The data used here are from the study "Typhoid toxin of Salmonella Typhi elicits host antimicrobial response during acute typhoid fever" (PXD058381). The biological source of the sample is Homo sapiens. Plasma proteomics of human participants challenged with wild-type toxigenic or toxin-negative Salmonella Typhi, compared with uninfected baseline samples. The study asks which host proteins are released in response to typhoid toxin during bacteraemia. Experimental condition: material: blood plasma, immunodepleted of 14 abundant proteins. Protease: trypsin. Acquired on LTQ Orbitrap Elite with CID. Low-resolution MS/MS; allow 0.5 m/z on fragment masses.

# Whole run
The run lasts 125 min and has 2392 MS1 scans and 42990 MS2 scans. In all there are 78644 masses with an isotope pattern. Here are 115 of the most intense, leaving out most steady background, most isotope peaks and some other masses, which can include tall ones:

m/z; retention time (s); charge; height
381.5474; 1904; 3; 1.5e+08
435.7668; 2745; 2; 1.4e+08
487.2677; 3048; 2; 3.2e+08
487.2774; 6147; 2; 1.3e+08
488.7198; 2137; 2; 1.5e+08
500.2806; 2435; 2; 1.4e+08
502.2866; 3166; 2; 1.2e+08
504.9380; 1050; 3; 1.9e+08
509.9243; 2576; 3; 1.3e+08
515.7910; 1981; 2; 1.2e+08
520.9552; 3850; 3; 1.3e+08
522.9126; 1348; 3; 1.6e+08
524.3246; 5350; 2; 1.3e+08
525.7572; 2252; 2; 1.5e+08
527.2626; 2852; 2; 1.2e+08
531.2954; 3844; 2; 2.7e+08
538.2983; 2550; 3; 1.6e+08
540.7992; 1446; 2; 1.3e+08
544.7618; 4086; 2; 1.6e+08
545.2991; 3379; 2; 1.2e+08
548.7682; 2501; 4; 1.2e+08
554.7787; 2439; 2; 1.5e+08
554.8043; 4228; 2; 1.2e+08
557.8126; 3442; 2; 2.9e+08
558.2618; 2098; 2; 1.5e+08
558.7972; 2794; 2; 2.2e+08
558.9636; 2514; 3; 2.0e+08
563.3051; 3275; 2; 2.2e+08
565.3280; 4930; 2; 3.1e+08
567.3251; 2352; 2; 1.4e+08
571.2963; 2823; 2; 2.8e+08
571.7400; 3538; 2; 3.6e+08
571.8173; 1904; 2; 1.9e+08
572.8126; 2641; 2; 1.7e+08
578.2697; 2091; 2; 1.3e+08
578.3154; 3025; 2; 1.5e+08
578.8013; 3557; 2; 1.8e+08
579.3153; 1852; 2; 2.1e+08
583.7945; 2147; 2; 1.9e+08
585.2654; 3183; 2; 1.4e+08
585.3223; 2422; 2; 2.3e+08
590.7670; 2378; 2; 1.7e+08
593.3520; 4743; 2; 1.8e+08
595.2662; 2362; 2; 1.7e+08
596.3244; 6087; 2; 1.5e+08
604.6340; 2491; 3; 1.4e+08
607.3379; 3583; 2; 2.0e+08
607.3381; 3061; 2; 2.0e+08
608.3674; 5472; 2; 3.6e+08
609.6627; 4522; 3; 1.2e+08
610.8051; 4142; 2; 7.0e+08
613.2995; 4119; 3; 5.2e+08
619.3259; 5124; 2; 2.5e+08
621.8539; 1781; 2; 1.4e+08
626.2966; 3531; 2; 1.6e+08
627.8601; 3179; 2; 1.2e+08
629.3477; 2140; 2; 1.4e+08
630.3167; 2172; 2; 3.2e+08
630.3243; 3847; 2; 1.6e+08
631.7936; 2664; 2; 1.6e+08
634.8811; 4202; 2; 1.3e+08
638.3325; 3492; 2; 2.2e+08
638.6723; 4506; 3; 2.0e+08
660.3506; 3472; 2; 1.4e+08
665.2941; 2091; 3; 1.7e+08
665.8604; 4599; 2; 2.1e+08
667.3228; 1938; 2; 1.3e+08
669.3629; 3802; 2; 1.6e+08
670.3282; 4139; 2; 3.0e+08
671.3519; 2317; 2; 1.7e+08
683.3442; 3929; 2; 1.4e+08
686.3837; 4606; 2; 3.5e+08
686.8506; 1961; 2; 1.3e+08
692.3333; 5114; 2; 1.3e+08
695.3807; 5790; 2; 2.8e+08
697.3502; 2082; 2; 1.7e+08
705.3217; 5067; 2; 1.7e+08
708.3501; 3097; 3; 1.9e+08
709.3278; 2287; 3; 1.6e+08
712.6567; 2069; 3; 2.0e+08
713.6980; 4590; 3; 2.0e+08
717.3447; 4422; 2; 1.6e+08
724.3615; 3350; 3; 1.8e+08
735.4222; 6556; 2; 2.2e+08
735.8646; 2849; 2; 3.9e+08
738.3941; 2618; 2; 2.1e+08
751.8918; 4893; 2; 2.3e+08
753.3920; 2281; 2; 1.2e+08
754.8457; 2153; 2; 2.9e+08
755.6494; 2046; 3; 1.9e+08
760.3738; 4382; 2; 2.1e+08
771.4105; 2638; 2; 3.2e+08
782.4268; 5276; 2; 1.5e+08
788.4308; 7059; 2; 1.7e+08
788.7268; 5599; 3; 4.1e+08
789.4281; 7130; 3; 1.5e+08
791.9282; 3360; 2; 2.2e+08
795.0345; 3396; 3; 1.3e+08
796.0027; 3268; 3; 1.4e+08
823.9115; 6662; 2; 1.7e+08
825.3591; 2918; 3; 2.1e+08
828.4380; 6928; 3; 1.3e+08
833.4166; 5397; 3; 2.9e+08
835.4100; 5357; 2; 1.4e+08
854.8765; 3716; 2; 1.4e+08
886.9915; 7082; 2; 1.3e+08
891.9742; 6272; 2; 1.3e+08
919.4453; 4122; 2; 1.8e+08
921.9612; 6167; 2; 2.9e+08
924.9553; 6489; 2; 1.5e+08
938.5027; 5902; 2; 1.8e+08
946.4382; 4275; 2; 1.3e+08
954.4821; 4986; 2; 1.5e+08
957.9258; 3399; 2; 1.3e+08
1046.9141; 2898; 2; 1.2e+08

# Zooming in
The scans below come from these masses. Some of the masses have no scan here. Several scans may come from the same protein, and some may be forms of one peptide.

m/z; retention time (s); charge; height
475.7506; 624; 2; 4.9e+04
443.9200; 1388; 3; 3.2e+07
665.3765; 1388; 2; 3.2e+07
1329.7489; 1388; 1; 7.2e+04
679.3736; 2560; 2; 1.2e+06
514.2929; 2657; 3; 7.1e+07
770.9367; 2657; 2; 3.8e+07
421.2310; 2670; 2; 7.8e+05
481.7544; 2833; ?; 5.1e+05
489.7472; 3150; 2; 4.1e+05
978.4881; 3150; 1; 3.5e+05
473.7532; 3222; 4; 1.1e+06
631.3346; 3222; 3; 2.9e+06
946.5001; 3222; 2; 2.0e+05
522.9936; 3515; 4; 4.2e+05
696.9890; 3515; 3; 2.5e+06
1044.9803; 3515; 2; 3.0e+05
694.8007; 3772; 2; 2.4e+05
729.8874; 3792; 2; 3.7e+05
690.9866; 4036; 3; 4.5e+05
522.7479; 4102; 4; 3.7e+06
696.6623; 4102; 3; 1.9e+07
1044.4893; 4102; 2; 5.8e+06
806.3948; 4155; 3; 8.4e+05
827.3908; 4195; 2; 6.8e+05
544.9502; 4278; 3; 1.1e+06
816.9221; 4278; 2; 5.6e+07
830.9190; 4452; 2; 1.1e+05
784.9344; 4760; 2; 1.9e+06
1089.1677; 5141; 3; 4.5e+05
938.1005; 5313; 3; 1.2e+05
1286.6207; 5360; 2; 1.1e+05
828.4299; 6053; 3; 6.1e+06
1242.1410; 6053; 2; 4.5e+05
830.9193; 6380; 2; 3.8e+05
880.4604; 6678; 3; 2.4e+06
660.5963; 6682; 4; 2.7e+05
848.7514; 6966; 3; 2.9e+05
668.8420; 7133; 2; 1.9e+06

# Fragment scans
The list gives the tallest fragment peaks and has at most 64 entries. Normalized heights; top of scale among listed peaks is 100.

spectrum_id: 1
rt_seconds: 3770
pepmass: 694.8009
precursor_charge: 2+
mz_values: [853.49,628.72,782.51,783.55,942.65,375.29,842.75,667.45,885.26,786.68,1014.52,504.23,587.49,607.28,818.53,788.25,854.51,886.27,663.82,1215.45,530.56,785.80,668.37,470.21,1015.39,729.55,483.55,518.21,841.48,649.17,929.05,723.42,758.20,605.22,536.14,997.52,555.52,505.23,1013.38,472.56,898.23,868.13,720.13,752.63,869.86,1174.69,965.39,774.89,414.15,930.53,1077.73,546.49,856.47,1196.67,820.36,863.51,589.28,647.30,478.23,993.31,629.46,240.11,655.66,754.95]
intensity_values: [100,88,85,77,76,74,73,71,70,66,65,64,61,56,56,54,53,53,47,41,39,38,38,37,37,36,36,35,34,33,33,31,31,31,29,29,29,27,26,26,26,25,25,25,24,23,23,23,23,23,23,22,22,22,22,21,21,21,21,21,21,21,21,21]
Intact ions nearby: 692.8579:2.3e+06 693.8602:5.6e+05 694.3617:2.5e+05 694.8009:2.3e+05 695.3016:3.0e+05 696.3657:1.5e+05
Putative peptide: [Formyl]-SEYQADYESLR (likely, 70%); S[Formyl]EYQADYESLR (long shot, 10%)
Too few site-determining ions to place the modification firmly.
From: Apolipoprotein B-100 (APOB, P04114), if the peptide is right
Labelled peaks under the best match: 375.29 (y3 +SLR); 504.23 (y4 +E); 667.45 (y5 +Y); 782.51 (y6 +D); 853.49 (y7 +A); 536.14 (b4); 607.28 (b5 +A); 885.26 (b7 +DY); 1014.52 (b8 +E); 518.21 (b4-H2O); 589.28 (b5-H2O); 997.52 (b8-NH3); 1196.67 (b10-H2O); 505.23 (y4 13C); 668.37 (y5 13C); 854.51 (y7 13C); 1015.39 (b8 13C)

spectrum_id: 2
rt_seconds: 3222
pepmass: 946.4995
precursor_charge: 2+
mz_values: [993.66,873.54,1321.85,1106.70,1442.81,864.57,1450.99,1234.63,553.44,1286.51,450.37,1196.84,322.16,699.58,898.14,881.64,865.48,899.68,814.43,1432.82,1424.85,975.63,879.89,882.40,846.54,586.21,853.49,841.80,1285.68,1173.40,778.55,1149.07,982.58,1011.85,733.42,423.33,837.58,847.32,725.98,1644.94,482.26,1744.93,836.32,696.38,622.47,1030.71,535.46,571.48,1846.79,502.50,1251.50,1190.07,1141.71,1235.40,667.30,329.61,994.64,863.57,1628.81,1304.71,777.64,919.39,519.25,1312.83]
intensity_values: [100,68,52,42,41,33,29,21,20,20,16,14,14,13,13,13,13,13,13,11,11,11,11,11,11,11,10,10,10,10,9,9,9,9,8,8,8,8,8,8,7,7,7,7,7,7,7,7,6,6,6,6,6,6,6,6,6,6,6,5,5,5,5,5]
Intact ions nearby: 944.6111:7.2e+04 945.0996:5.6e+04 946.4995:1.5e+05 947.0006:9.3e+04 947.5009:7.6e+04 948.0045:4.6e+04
Putative peptide: EALKESQLPTVMDFRK (near certain, 99%)
From: Apolipoprotein B-100 (APOB, P04114)
Labelled peaks: 450.37 (y3 +FRK); 696.38 (y5 +MD); 993.66 (y8 +PTV); 1106.70 (y9 +L); 1234.63 (y10 +Q); 1321.85 (y11 +S); 1450.99 (y12 +E); 725.98 (y12^2); 846.54 (y14^2 +LK); 571.48 (b5); 899.68 (b8 +SQL); 1196.84 (b11 +PTV); 1442.81 (b13 +MD); 873.54 (b15^2 +FR); 777.64 (y6-H2O); 778.55 (y6-NH3); 975.63 (y8-H2O); 1304.71 (y11-NH3); 1432.82 (y12-H2O); 837.58 (y14-H2O^2); 1744.93 (y15-H2O); 553.44 (b5-H2O); 881.64 (b8-H2O); 1424.85 (b13-H2O); 864.57 (b15-H2O^2); 994.64 (y8 13C)

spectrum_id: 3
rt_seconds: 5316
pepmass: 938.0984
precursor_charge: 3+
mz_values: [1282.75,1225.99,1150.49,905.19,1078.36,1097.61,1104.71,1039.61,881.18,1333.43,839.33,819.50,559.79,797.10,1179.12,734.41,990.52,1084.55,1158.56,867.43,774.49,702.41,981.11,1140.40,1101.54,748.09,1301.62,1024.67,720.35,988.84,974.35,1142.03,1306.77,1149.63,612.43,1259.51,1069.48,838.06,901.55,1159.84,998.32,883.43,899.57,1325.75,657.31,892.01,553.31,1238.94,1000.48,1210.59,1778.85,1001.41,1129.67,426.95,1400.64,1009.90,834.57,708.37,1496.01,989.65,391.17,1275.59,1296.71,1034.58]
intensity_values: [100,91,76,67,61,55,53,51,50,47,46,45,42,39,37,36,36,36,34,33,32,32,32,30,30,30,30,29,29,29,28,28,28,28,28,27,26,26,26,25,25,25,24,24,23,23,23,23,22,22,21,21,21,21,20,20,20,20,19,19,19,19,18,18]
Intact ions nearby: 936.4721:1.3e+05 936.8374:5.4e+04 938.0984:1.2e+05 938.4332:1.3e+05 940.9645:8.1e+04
Putative peptide: VAWHYDEEKIEFEWN[Deamidated]TGTNVDTK (long shot, 35%); VAWHYDEEKIEFEWNTGTNVDTK as its M+1 isotope (long shot, 25%); VAWHYDEEKIEFEWNTGTN[Deamidated]VDTK (long shot, 25%)
From: Apolipoprotein B-100 (APOB, P04114)
Labelled peaks under the best match: 734.41 (y7); 892.01 (y15^2); 1078.36 (y18^2 +DEE); 1159.84 (y19^2 +Y); 905.19 (y22^3 +AWH); 657.31 (b5); 901.55 (b7 +DE); 1158.56 (b9 +EK); 1400.64 (b11 +IE); 774.49 (b12^2 +F); 839.33 (b13^2 +E); 559.79 (b13^3); 1225.99 (b20^2); 1333.43 (b22^2 +DT); 1069.48 (y18-H2O^2)

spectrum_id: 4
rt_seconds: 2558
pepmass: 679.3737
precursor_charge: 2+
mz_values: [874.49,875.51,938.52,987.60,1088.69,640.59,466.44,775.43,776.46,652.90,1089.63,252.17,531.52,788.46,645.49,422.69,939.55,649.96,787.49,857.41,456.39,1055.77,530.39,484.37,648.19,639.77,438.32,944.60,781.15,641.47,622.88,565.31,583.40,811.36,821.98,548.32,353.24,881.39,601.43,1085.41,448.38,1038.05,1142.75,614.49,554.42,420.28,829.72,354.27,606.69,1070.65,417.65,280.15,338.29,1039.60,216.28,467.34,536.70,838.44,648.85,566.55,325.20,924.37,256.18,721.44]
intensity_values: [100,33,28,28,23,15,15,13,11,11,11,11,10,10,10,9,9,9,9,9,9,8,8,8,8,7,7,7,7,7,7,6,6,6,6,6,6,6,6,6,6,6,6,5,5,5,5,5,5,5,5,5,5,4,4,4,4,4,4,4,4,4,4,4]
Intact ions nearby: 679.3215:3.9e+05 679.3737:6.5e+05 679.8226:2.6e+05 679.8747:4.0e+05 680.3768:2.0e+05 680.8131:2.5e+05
Putative peptide: [Formyl]-KLTISEQNIQR (very likely, 85%)
From: Apolipoprotein B-100 (APOB, P04114)
Labelled peaks: 530.39 (y4); 787.49 (y6 +EQ); 874.49 (y7 +S); 987.60 (y8 +I); 1088.69 (y9 +T); 601.43 (y10^2 +L); 484.37 (b4); 1055.77 (b9); 857.41 (y7-NH3); 1070.65 (y9-H2O); 252.17 (b2-H2O); 353.24 (b3-H2O); 466.44 (b4-H2O); 554.42 (b5-NH3); 456.39 (a4); 875.51 (y7 13C); 1089.63 (y9 13C)

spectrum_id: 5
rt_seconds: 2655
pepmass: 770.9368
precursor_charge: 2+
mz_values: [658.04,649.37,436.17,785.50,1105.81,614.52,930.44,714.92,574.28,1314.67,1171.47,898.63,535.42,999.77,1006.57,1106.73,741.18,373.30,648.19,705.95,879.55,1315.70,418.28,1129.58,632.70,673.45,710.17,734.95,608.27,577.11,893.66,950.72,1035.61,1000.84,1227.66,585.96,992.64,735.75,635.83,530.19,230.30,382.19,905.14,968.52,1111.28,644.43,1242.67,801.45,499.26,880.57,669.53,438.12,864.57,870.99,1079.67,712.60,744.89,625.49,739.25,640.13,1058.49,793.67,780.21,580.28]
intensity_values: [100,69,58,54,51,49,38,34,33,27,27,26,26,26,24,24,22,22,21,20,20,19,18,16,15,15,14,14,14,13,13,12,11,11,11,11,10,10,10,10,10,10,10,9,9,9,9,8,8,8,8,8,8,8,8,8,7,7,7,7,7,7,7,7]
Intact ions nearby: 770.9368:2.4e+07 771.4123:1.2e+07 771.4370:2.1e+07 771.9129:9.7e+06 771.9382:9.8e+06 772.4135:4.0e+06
Putative peptide: LLSGGNTLHLVSTTK (near certain, 99%)
From: Apolipoprotein B-100 (APOB, P04114)
Labelled peaks: 436.17 (y4); 535.42 (y5 +V); 785.50 (y7 +HL); 898.63 (y8 +L); 999.77 (y9 +T); 585.96 (y11^2 +GN); 1227.66 (y12 +G); 614.52 (y12^2); 1314.67 (y13 +S); 658.04 (y13^2); 893.66 (b9); 1006.57 (b10 +L); 1105.81 (b11 +V); 418.28 (y4-H2O); 625.49 (b7-H2O); 739.25 (b8-NH3); 1000.84 (y9 13C); 1106.73 (b11 13C); 1315.70 (y13 13C)

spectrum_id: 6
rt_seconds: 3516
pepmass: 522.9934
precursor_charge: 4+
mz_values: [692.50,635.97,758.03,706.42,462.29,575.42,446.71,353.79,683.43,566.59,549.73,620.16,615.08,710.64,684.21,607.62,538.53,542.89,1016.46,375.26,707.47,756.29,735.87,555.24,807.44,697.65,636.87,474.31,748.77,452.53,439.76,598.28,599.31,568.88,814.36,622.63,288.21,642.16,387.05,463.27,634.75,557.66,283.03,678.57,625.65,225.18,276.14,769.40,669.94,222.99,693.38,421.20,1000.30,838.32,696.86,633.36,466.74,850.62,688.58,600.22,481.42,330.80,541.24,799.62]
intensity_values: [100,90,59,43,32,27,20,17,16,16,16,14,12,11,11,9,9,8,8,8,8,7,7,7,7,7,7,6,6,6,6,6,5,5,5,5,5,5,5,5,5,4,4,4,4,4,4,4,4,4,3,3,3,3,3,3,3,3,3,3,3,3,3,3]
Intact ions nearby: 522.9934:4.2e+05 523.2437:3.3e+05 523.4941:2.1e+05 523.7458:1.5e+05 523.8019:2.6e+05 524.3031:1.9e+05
Putative peptide: DDKHEQDMVN[Deamidated]GIMLSVEK (very likely, 90%); DDKHEQ[Deamidated]DMVNGIMLSVEK (long shot, 5%)
Too few site-determining ions to place the modification firmly.
From: Apolipoprotein B-100 (APOB, P04114)
Labelled peaks under the best match: 276.14 (y2 +EK); 375.26 (y3 +V); 462.29 (y4 +S); 575.42 (y5 +L); 706.42 (y6 +M); 353.79 (y6^2); 549.73 (b9^2); 607.62 (b10^2 +N[Deamidated]); 635.97 (b11^2 +G); 692.50 (b12^2 +I); 758.03 (b13^2 +M); 814.36 (b14^2 +L); 683.43 (b12-H2O^2); 463.27 (y4 13C); 707.47 (y6 13C)

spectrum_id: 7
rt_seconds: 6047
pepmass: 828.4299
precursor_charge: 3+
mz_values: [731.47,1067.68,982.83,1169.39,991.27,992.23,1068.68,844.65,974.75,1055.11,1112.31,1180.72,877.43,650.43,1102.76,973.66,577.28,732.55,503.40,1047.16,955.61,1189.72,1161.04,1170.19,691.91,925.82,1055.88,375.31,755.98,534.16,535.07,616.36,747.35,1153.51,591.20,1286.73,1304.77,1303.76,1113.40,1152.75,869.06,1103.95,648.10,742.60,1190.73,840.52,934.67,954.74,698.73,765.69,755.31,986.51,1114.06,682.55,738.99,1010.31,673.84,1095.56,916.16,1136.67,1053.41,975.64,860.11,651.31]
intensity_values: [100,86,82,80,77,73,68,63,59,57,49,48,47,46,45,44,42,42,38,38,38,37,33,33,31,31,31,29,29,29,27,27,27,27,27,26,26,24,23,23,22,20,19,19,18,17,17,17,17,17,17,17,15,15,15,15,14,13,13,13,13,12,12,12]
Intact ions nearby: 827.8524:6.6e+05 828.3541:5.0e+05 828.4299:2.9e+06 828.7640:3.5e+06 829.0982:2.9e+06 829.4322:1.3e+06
Putative peptide: NFVASHIANILNSEELDIQDLK (near certain, 99%)
From: Apolipoprotein B-100 (APOB, P04114)
Labelled peaks: 375.31 (y3 +DLK); 503.40 (y4 +Q); 616.36 (y5 +I); 731.47 (y6 +D); 844.65 (y7 +L); 973.66 (y8 +E); 1102.76 (y9 +E); 1189.72 (y10 +S); 1303.76 (y11 +N); 765.69 (y13^2 +IL); 840.52 (b8); 1067.68 (b10 +NI); 1180.72 (b11 +L); 591.20 (b11^2); 648.10 (b12^2 +N); 755.98 (b14^2 +SE); 877.43 (b16^2 +EL); 934.67 (b17^2 +D); 991.27 (b18^2 +I); 1055.11 (b19^2 +Q); 1169.39 (b21^2 +DL); 1286.73 (y11-NH3); 682.55 (b13-H2O^2); 732.55 (y6 13C); 1068.68 (b10 13C); 1103.95 (y9 13C); 1190.73 (y10 13C)

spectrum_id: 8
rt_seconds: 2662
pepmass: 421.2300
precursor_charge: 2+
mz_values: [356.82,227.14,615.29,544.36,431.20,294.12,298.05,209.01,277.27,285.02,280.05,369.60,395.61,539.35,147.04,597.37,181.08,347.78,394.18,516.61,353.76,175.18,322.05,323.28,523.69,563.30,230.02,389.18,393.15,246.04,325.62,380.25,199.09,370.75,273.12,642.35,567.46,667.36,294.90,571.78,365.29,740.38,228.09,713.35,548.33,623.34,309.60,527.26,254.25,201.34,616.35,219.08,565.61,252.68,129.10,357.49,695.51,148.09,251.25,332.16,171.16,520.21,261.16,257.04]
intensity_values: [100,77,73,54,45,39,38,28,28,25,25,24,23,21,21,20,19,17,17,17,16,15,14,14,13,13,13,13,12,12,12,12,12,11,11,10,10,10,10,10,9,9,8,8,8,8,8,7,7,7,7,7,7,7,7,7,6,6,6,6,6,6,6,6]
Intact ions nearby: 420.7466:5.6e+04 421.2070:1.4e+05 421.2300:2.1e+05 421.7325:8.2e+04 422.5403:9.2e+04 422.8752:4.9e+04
Putative peptide: [Formyl]-TPALHFK (toss-up, 60%); T[Formyl]PALHFK (long shot, 15%)
Too few site-determining ions to place the modification firmly.
From: Apolipoprotein B-100 (APOB, P04114), if the peptide is right
Labelled peaks under the best match: 147.04 (y1 +K); 294.12 (y2 +F); 431.20 (y3 +H); 544.36 (y4 +L); 615.29 (y5 +A); 356.82 (y6^2 +P); 227.14 (b2 +[Formyl]-TP); 298.05 (b3 +A); 548.33 (b5 +LH); 129.10 (y1-H2O); 527.26 (y4-NH3); 209.01 (b2-H2O); 280.05 (b3-H2O); 393.15 (b4-H2O); 199.09 (a2); 520.21 (a5); 616.35 (y5 13C)

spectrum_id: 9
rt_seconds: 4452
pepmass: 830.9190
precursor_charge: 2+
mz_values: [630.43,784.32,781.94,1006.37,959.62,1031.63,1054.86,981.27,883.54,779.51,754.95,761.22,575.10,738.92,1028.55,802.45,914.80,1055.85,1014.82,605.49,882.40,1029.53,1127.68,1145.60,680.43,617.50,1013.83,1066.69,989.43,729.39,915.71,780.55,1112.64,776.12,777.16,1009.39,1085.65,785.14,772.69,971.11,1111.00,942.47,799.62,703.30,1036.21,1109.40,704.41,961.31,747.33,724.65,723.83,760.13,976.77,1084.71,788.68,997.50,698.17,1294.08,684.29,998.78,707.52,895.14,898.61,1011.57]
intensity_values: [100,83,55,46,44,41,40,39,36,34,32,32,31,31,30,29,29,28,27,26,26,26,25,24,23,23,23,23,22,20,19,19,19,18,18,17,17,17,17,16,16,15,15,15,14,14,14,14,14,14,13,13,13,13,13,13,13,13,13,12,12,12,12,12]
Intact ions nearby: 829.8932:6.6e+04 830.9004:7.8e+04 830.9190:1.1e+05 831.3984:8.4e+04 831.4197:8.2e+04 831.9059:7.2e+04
Putative peptide: ALYWVNGQVPDGVS[Formyl]K (long shot, 35%)
From: Apolipoprotein B-100 (APOB, P04114), if the peptide is right
Labelled peaks: 630.43 (y6); 1028.55 (y10); 1127.68 (y11 +V); 738.92 (y13^2 +YW); 1031.63 (b9); 1011.57 (y10-NH3); 605.49 (a5); 729.39 (y7 or b6-H2O)

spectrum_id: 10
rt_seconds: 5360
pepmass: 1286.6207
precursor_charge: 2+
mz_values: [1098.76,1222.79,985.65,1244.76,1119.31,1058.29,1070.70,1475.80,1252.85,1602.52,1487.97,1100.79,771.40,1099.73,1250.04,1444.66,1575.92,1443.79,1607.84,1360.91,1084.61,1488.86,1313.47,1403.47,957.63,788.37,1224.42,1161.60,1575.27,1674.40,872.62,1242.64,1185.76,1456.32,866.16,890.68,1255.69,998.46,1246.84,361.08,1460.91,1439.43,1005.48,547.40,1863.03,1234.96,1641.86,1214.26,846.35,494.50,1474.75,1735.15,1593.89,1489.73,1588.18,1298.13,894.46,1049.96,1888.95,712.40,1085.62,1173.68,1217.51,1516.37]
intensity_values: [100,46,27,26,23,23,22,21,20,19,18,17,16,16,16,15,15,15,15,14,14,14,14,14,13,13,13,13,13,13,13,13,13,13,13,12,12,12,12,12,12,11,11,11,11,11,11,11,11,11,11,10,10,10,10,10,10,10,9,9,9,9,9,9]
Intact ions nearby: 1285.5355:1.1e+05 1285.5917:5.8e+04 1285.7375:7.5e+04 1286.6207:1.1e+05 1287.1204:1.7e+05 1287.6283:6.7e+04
Putative peptide: [Formyl]-GMTRPLSTLISSSQSC[Carbamidomethyl]QYTLDAK (likely, 70%); GMT[Formyl]RPLSTLISSSQSC[Carbamidomethyl]QYTLDAK (long shot, 5%)
Too few site-determining ions to place the modification firmly.
From: Apolipoprotein B-100 (APOB, P04114), if the peptide is right
Labelled peaks under the best match: 547.40 (y5); 998.46 (y8 +C[Carbamidomethyl]QY); 1474.75 (y13); 1888.95 (y17); 771.40 (b7); 872.62 (b8 +T); 985.65 (b9 +L); 1098.76 (b10 +I); 1185.76 (b11 +S); 1487.97 (b14 +SSQ); 1863.03 (b17 +SC[Carbamidomethyl]Q); 1255.69 (b12-NH3); 957.63 (a9); 1070.70 (a10); 1099.73 (b10 13C); 1488.86 (b14 13C)

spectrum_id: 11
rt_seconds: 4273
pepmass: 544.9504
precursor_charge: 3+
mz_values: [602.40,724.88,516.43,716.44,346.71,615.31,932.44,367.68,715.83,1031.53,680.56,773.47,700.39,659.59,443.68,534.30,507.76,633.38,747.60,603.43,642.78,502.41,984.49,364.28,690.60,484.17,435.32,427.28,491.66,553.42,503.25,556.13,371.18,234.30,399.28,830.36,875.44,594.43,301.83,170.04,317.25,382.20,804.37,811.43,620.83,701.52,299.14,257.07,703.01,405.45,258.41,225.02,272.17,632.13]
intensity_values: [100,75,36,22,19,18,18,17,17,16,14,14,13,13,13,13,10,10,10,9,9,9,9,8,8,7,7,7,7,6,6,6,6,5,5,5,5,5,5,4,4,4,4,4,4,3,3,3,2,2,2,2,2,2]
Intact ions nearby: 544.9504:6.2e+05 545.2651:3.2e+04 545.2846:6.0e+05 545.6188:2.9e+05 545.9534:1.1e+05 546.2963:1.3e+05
Putative peptide: ALYWVNGQVPDGVSK (near certain, 99%)
From: Apolipoprotein B-100 (APOB, P04114)
Labelled peaks: 234.30 (y2 +SK); 602.40 (y6); 301.83 (y6^2); 443.68 (y9^2 +GQV); 724.88 (y13^2); 534.30 (b4); 633.38 (b5 +V); 804.37 (b7 +NG); 932.44 (b8 +Q); 1031.53 (b9 +V); 516.43 (b9^2); 700.39 (b13^2); 811.43 (y8-H2O); 715.83 (y13-H2O^2); 615.31 (b5-H2O); 507.76 (b9-H2O^2 or b9-NH3^2); 603.43 (y6 13C)

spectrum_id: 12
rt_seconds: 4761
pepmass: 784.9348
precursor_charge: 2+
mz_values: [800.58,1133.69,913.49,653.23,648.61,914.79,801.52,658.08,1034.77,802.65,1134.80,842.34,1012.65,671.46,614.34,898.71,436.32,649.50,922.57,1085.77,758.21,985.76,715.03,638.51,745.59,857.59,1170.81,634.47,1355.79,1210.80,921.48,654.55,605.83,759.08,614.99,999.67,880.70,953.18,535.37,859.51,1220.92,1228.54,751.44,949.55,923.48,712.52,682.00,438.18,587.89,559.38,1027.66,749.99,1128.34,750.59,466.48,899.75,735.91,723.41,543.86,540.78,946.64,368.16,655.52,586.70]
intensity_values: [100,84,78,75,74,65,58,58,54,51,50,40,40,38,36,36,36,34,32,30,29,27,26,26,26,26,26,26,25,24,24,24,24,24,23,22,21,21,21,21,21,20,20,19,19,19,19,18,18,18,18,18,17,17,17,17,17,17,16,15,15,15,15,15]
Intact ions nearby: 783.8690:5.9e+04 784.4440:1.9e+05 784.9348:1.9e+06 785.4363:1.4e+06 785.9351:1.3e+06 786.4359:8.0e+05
Against scan 5, the neutral mass is about 28.00 Da heavier. The peaks in common include that scan's y4, y5, y8, y9, y12^2 and y13^2. Moved by the same mass: scan 5's b9 to 921.48, b10 to 1034.77, b11 to 1133.69.
Putative peptide: [Formyl]-LLSGGNTLHLVSTTK (very likely, 90%)
From: Apolipoprotein B-100 (APOB, P04114)
Labelled peaks: 436.32 (y4); 535.37 (y5 +V); 648.61 (y6 +L); 898.71 (y8 +LH); 999.67 (y9 +T); 1170.81 (y11 +GN); 614.34 (y12^2 +G); 658.08 (y13^2 +S); 671.46 (b7); 921.48 (b9 +LH); 1034.77 (b10 +L); 1133.69 (b11 +V); 1220.92 (b12 +S); 880.70 (y8-H2O); 1210.80 (y12-NH3); 649.50 (y6 13C); 899.75 (y8 13C); 1134.80 (b11 13C)

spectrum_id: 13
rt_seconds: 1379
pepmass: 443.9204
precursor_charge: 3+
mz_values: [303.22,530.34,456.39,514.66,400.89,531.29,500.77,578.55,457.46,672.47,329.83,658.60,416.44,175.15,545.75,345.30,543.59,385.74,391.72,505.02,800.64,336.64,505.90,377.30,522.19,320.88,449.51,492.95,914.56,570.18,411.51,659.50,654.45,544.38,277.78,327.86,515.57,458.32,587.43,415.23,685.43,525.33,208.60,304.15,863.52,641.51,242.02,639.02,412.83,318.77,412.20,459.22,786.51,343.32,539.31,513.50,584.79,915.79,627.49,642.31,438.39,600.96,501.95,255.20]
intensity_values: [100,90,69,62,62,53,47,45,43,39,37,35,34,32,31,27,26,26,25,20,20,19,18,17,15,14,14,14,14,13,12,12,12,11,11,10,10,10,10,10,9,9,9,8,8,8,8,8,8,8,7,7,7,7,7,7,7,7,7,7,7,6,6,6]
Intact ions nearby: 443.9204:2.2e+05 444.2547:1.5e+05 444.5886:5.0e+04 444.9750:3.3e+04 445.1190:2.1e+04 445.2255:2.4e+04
Putative peptide: KLTISEQNIQR (near certain, 99%)
From: Apolipoprotein B-100 (APOB, P04114)
Labelled peaks: 175.15 (y1 +R); 303.22 (y2 +Q); 416.44 (y3 +I); 530.34 (y4 +N); 329.83 (y5^2 +Q); 343.32 (b3 +KLT); 456.39 (b4 +I); 672.47 (b6 +SE); 336.64 (b6^2); 800.64 (b7 +Q); 400.89 (b7^2); 914.56 (b8 +N); 514.66 (b9^2 +I); 578.55 (b10^2 +Q); 654.45 (b6-H2O); 327.86 (b6-H2O^2)

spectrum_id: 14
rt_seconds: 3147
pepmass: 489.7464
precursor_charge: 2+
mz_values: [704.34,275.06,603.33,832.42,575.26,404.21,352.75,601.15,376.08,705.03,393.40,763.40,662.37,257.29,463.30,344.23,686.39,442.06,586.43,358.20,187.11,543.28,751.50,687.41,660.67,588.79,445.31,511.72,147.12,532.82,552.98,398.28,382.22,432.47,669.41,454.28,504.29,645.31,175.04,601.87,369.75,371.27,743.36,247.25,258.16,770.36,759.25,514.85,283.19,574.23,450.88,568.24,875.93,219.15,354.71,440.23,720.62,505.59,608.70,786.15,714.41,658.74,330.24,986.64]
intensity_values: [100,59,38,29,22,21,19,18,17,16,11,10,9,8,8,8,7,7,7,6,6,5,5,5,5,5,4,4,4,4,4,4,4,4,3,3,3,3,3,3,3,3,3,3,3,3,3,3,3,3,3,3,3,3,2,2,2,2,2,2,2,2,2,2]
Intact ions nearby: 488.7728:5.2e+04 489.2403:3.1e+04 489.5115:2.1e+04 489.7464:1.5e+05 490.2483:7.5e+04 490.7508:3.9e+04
Putative peptide: [Formyl]-FVTQAEGAK (very likely, 90%)
From: Apolipoprotein B-100 (APOB, P04114)
Labelled peaks: 147.12 (y1 +K); 404.21 (y4 +EGA); 603.33 (y6 +QA); 704.34 (y7 +T); 352.75 (y7^2); 376.08 (b3 +[Formyl]-FVT); 504.29 (b4 +Q); 575.26 (b5 +A); 832.42 (b8 +EGA); 393.40 (y8-H2O^2); 358.20 (b3-H2O); 743.36 (b7-H2O); 257.29 (y3-H2O or b2-H2O); 275.06 (y3 or b2)

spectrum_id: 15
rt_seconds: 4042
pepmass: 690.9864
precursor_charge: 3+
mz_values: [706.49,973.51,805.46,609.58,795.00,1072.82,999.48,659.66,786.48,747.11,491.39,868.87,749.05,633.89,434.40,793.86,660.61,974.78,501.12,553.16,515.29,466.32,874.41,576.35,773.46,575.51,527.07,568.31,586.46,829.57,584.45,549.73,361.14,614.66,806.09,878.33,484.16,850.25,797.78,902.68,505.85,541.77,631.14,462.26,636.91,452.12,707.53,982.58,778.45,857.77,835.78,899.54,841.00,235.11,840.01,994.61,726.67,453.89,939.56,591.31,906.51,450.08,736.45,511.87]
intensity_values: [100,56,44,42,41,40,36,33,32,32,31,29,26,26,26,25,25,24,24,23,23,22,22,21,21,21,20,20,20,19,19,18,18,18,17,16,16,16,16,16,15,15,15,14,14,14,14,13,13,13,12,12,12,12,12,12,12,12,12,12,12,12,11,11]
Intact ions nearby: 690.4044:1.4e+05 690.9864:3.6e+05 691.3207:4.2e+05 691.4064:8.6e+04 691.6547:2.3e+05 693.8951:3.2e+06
Putative peptide: DDKHEQDMVN[Ammonia-loss]GIMLSVEK (long shot, 35%)
From: Apolipoprotein B-100 (APOB, P04114), if the peptide is right
Labelled peaks: 462.26 (y4); 575.51 (y5 +L); 706.49 (y6 +M); 973.51 (y9 +N[Ammonia-loss]GI); 1072.82 (y10 +V); 659.66 (y12^2 +DM); 614.66 (y16^3); 999.48 (b8); 549.73 (b9^2 +V); 749.05 (b13^2); 805.46 (b14^2 +L); 736.45 (b6-NH3); 707.53 (y6 13C)

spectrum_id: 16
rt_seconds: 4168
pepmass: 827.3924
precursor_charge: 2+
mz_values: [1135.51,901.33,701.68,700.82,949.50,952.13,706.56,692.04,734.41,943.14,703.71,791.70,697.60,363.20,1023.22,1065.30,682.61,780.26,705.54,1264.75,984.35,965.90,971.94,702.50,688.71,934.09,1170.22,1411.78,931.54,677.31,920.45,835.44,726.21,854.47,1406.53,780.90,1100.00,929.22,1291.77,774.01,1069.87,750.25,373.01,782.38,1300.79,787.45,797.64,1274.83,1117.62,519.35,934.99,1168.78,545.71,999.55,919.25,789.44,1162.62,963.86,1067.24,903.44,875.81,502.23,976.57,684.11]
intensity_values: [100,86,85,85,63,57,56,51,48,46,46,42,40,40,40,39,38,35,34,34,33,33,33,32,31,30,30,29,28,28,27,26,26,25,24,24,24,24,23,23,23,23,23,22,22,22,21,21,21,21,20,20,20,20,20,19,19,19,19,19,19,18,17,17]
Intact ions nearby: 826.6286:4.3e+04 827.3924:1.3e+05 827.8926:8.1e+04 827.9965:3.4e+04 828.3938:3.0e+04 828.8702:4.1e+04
Putative peptide: IEFEWNTGTNVDTK (near certain, 99%)
From: Apolipoprotein B-100 (APOB, P04114)
Labelled peaks: 363.20 (y3 +DTK); 677.31 (y6 +TNV); 734.41 (y7 +G); 835.44 (y8 +T); 949.50 (y9 +N); 1135.51 (y10 +W); 1264.75 (y11 +E); 1411.78 (y12 +F); 706.56 (y12^2); 519.35 (b4); 920.45 (b7 +WNT); 1291.77 (b11); 1406.53 (b12 +D); 903.44 (b7-NH3)

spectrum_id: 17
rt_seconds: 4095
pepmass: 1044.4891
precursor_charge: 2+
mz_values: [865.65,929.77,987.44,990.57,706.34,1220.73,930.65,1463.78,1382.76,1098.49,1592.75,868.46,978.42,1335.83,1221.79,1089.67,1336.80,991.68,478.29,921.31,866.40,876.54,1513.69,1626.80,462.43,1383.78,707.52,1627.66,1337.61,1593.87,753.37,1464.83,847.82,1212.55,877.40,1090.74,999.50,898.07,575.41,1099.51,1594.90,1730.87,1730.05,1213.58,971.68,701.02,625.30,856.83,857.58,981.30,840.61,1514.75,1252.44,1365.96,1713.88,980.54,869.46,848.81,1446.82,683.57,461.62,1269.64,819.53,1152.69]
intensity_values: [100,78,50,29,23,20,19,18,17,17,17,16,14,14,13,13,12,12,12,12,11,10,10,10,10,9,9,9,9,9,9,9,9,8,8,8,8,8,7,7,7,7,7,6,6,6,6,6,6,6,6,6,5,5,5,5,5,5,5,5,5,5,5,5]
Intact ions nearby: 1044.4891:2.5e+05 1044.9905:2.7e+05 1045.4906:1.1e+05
Compared with scan 6, this peptide measures about 0.98 Da lighter. Shared peaks include that scan's y4, y5 and y6.
Putative peptide: DDKHEQDMVNGIMLSVEK (near certain, 99%)
From: Apolipoprotein B-100 (APOB, P04114)
Labelled peaks: 462.43 (y4); 575.41 (y5 +L); 706.34 (y6 +M); 819.53 (y7 +I); 876.54 (y8 +G); 990.57 (y9 +N); 1089.67 (y10 +V); 1220.73 (y11 +M); 1335.83 (y12 +D); 1463.78 (y13 +Q); 1592.75 (y14 +E); 865.65 (y15^2 +H); 929.77 (y16^2 +K); 987.44 (y17^2 +D); 625.30 (b5); 753.37 (b6 +Q); 868.46 (b7 +D); 999.50 (b8 +M); 1098.49 (b9 +V); 1212.55 (b10 +N); 1269.64 (b11 +G); 1382.76 (b12 +I); 1513.69 (b13 +M); 1626.80 (b14 +L); 1713.88 (b15 +S); 1446.82 (y13-NH3); 478.29 (b4-H2O); 981.30 (b8-H2O); 1252.44 (b11-NH3); 707.52 (y6 13C); 869.46 (b7 13C); 991.68 (y9 13C); 1090.74 (y10 13C); 1099.51 (b9 13C); 1213.58 (b10 13C); 1221.79 (y11 13C); 1336.80 (y12 13C); 1383.78 (b12 13C); 1464.83 (y13 13C); 1514.75 (b13 13C); 1593.87 (y14 13C); 1627.66 (b14 13C)

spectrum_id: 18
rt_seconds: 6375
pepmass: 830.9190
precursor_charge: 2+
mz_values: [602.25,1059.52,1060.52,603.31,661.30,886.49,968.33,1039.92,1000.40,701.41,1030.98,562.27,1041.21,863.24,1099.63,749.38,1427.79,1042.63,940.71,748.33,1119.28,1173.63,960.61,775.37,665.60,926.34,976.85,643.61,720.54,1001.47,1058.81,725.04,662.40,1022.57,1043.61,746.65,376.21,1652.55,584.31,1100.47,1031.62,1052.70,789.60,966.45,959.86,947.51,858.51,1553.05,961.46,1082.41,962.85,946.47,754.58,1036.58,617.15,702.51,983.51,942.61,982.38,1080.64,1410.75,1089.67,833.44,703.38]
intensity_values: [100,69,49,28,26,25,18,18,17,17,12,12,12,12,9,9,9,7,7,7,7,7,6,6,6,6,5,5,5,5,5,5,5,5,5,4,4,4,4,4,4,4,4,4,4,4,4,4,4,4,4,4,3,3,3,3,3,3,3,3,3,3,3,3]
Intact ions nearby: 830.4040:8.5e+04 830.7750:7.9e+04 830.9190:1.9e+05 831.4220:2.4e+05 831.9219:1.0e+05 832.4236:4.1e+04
Against scan 11, this peptide measures about 27.99 Da heavier. Recurring here: scan 11's y6 and y13^2. Moved by the same mass: that scan's b4 to 562.27, b5 to 661.30, b8 to 960.61, b9 to 1059.52.
Putative peptide: [Formyl]-ALYWVNGQVPDGVSK (very likely, 90%)
From: Apolipoprotein B-100 (APOB, P04114)
Labelled peaks: 602.25 (y6); 701.41 (y7 +V); 886.49 (y9 +GQ); 1000.40 (y10 +N); 1099.63 (y11 +V); 725.04 (y13^2 +YW); 376.21 (b3 +[Formyl]-ALY); 562.27 (b4 +W); 661.30 (b5 +V); 775.37 (b6 +N); 960.61 (b8 +GQ); 1059.52 (b9 +V); 1427.79 (b13); 584.31 (y6-H2O); 983.51 (y10-NH3); 1042.63 (b9-NH3); 1410.75 (b13-NH3); 1031.62 (a9); 603.31 (y6 13C); 662.40 (b5 13C); 702.51 (y7 13C); 961.46 (b8 13C); 1001.47 (y10 13C); 1043.61 (b9-NH3 13C); 1060.52 (b9 13C); 1100.47 (y11 13C)

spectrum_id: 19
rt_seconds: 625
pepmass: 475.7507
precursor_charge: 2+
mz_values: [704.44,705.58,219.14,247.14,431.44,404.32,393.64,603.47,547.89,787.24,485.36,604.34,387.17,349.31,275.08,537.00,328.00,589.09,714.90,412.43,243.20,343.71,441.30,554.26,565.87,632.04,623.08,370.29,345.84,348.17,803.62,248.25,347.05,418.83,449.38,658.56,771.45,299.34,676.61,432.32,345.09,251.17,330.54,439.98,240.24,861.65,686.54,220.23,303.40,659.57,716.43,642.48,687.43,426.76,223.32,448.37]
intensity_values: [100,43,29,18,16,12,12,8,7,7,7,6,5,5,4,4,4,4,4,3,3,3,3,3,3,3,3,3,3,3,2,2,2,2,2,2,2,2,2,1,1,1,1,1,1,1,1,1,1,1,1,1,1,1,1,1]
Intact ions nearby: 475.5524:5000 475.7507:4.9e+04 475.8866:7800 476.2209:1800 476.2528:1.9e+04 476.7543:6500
Compared with scan 14, this peptide measures about 27.99 Da lighter. Recurring here: that scan's y4, y6 and y7. Moved by the same mass: scan 14's b3 to 348.17.
Putative peptide: FVTQAEGAK (near certain, 99%)
From: Apolipoprotein B-100 (APOB, P04114)
Labelled peaks: 275.08 (y3 +GAK); 404.32 (y4 +E); 603.47 (y6 +QA); 704.44 (y7 +T); 803.62 (y8 +V); 247.14 (b2 +FV); 348.17 (b3 +T); 387.17 (y4-NH3); 219.14 (a2); 705.58 (y7 13C)

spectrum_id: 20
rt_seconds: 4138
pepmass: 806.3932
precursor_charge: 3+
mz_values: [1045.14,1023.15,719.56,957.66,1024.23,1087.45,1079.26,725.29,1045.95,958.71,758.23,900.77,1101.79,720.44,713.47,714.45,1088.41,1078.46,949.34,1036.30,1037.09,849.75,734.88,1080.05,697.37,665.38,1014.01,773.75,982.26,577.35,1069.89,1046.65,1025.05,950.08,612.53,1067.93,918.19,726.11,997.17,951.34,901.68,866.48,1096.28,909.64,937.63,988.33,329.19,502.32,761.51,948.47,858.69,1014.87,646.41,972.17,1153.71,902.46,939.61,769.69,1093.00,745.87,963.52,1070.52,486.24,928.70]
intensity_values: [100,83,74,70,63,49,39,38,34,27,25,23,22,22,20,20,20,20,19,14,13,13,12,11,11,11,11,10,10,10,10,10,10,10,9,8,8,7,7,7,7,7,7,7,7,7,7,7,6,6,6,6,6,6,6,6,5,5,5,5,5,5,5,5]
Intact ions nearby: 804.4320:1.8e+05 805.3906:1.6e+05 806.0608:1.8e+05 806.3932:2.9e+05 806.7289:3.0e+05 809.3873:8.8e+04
Putative peptide: SGVQMNTNFFHESGLEAHVALK as its M+1 isotope (likely, 65%); SGVQ[Deamidated]MNTNFFHESGLEAHVALK (long shot, 5%); SGVQMN[Deamidated]TNFFHESGLEAHVALK (long shot, 5%)
From: Apolipoprotein B-100 (APOB, P04114), if the peptide is right
Labelled peaks under the best match: 937.63 (y9); 1153.71 (y11 +ES); 577.35 (y11^2); 719.56 (y13^2 +FH); 849.75 (y15^2 +NF); 900.77 (y16^2 +T); 957.66 (y17^2 +N); 1023.15 (y18^2 +M); 1087.45 (y19^2 +Q); 725.29 (y19^3); 758.23 (y20^3 +V); 1079.26 (b20^2); 1014.01 (y18-H2O^2); 486.24 (b5-NH3)

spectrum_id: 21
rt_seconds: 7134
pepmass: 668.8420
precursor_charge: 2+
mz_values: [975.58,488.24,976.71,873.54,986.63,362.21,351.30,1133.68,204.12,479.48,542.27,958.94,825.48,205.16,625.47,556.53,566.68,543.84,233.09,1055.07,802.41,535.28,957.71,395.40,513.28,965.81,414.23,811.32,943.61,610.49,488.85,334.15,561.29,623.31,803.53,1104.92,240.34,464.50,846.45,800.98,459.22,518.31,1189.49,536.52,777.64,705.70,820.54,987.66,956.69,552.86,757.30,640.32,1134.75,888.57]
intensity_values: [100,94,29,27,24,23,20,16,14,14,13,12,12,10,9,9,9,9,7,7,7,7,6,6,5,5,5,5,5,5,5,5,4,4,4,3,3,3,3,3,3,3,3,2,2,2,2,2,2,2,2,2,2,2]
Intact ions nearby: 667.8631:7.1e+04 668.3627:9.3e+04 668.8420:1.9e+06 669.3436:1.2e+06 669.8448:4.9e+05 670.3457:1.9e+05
Putative peptide: [Formyl]-GFEPTLEALFGK (very likely, 85%)
From: Apolipoprotein B-100 (APOB, P04114)
Labelled peaks: 204.12 (y2 +GK); 351.30 (y3 +F); 464.50 (y4 +L); 535.28 (y5 +A); 777.64 (y7 +LE); 975.58 (y9 +PT); 488.24 (y9^2); 233.09 (b2 +[Formyl]-GF); 362.21 (b3 +E); 459.22 (b4 +P); 802.41 (b7 +TLE); 873.54 (b8 +A); 986.63 (b9 +L); 1133.68 (b10 +F); 518.31 (y5-NH3); 957.71 (y9-H2O); 479.48 (y9-H2O^2); 543.84 (y10-H2O^2); 542.27 (b5-H2O); 803.53 (b7 13C); 976.71 (y9 13C); 987.66 (b9 13C); 1134.75 (b10 13C)

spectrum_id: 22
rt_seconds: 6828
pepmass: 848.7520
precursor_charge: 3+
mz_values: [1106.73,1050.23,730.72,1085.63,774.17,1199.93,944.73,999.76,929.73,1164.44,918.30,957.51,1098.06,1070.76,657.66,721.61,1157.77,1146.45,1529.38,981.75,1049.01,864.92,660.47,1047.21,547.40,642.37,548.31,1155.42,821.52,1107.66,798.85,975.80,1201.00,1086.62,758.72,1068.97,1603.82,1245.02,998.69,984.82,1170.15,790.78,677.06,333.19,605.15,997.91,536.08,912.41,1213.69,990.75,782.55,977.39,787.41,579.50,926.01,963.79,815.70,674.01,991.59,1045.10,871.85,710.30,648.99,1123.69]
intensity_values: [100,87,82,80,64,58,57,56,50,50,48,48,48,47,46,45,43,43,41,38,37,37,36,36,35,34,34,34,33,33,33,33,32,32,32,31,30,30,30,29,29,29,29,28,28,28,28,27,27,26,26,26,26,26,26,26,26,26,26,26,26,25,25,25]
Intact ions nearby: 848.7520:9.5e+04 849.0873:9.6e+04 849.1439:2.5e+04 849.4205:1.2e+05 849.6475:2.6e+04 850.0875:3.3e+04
Putative peptide: GMTRPLSTLISSSQSC[Carbamidomethyl]QYTLDAK (near certain, 99%)
From: Apolipoprotein B-100 (APOB, P04114)
Labelled peaks: 333.19 (y3 +DAK); 547.40 (y5 +TL); 998.69 (y8 +C[Carbamidomethyl]QY); 1085.63 (y9 +S); 1213.69 (y10 +Q); 957.51 (b9); 1070.76 (b10 +I); 536.08 (b10^2); 1157.77 (b11 +S); 579.50 (b11^2); 730.72 (b14^2 +SSQ); 774.17 (b15^2 +S); 918.30 (b17^2 +C[Carbamidomethyl]Q); 999.76 (b18^2 +Y); 1106.73 (b20^2 +TL); 1164.44 (b21^2 +D); 1199.93 (b22^2 +A); 721.61 (b14-H2O^2); 990.75 (b18-H2O^2); 1050.23 (b19^2 or y19^2); 1086.62 (y9 13C)

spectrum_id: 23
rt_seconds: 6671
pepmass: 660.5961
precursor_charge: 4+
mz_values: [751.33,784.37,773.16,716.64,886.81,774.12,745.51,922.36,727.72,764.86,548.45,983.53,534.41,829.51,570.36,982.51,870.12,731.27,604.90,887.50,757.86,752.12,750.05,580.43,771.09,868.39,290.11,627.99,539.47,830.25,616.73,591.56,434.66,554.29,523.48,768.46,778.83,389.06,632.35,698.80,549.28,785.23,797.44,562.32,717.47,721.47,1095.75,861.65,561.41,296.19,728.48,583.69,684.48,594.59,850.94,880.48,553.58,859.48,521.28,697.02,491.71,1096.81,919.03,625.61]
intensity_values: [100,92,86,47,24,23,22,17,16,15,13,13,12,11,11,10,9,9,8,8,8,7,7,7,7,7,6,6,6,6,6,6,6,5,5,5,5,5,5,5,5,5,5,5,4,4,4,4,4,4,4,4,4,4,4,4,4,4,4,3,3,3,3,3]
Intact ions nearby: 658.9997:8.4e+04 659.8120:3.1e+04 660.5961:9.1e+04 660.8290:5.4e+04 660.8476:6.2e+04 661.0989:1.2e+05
Putative peptide: [Formyl]-NFVASHIANILNSEELDIQDLKK (very likely, 85%)
From: Apolipoprotein B-100 (APOB, P04114)
Labelled peaks: 859.48 (y7); 716.64 (y12^2); 773.16 (y13^2 +L); 829.51 (y14^2 +I); 886.81 (y15^2 +N); 922.36 (y16^2 +A); 727.72 (y19^3 +SHI); 751.33 (y20^3 +A); 784.37 (y21^3 +V); 290.11 (b2 +[Formyl]-NF); 389.06 (b3 +V); 684.48 (b6 +ASH); 797.44 (b7 +I); 868.39 (b8 +A); 982.51 (b9 +N); 1095.75 (b10 +I); 548.45 (b10^2); 604.90 (b11^2 +L); 1096.81 (b10 13C)

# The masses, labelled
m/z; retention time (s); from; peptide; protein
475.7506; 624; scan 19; FVTQAEGAK; APOB
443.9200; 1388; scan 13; KLTISEQNIQR; APOB
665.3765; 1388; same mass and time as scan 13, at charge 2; KLTISEQNIQR; APOB
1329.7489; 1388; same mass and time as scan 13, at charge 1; KLTISEQNIQR; APOB
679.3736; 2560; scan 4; [Formyl]-KLTISEQNIQR; APOB
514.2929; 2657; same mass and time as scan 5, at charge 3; LLSGGNTLHLVSTTK; APOB
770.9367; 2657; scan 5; LLSGGNTLHLVSTTK; APOB
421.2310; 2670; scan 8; [Formyl]-TPALHFK (uncertain); APOB, if the peptide is right
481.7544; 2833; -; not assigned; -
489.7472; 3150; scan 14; [Formyl]-FVTQAEGAK; APOB
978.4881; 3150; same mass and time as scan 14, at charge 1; [Formyl]-FVTQAEGAK; APOB
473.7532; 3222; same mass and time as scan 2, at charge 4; EALKESQLPTVMDFRK; APOB
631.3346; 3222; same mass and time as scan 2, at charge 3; EALKESQLPTVMDFRK; APOB
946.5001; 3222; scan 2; EALKESQLPTVMDFRK; APOB
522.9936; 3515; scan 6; DDKHEQDMVN[Deamidated]GIMLSVEK (site uncertain); APOB
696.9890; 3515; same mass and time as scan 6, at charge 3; DDKHEQDMVN[Deamidated]GIMLSVEK (site uncertain); APOB
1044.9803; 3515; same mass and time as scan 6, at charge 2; DDKHEQDMVN[Deamidated]GIMLSVEK (site uncertain); APOB
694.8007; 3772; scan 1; [Formyl]-SEYQADYESLR (uncertain); APOB, if the peptide is right
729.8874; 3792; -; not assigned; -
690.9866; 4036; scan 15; DDKHEQDMVN[Ammonia-loss]GIMLSVEK (only a guess); APOB, if the peptide is right
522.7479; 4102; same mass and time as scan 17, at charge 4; DDKHEQDMVNGIMLSVEK; APOB
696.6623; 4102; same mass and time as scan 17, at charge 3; DDKHEQDMVNGIMLSVEK; APOB
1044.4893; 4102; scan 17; DDKHEQDMVNGIMLSVEK; APOB
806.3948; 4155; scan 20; SGVQMNTNFFHESGLEAHVALK as its M+1 isotope (uncertain); APOB, if the peptide is right
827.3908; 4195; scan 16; IEFEWNTGTNVDTK; APOB
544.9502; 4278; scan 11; ALYWVNGQVPDGVSK; APOB
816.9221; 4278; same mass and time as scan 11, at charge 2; ALYWVNGQVPDGVSK; APOB
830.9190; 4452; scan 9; ALYWVNGQVPDGVS[Formyl]K (only a guess); APOB, if the peptide is right
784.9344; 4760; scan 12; [Formyl]-LLSGGNTLHLVSTTK; APOB
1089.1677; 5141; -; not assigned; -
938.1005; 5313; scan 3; VAWHYDEEKIEFEWN[Deamidated]TGTNVDTK (modification uncertain); APOB
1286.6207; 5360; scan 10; [Formyl]-GMTRPLSTLISSSQSC[Carbamidomethyl]QYTLDAK (uncertain); APOB, if the peptide is right
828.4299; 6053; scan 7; NFVASHIANILNSEELDIQDLK; APOB
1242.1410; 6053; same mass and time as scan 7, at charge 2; NFVASHIANILNSEELDIQDLK; APOB
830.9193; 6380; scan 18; [Formyl]-ALYWVNGQVPDGVSK; APOB
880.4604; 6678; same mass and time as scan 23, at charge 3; [Formyl]-NFVASHIANILNSEELDIQDLKK; APOB
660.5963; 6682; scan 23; [Formyl]-NFVASHIANILNSEELDIQDLKK; APOB
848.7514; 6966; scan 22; GMTRPLSTLISSSQSC[Carbamidomethyl]QYTLDAK; APOB
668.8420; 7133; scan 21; [Formyl]-GFEPTLEALFGK; APOB

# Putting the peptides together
- Scans 2, 3, 4, 5, 6, 7, 11, 12, 13, 14, 16, 17, 18, 19, 21, 22 and 23: 12 peptides of Apolipoprotein B-100 (APOB, P04114). These scans cover residues 230-252, 334-344, 591-613, 617-632, 696-707, 718-732, 743-760, 935-949, 1035-1043 and 1165-1187 of its 4563 residues. Scans 1, 8, 9, 10, 15 and 20 may belong here too.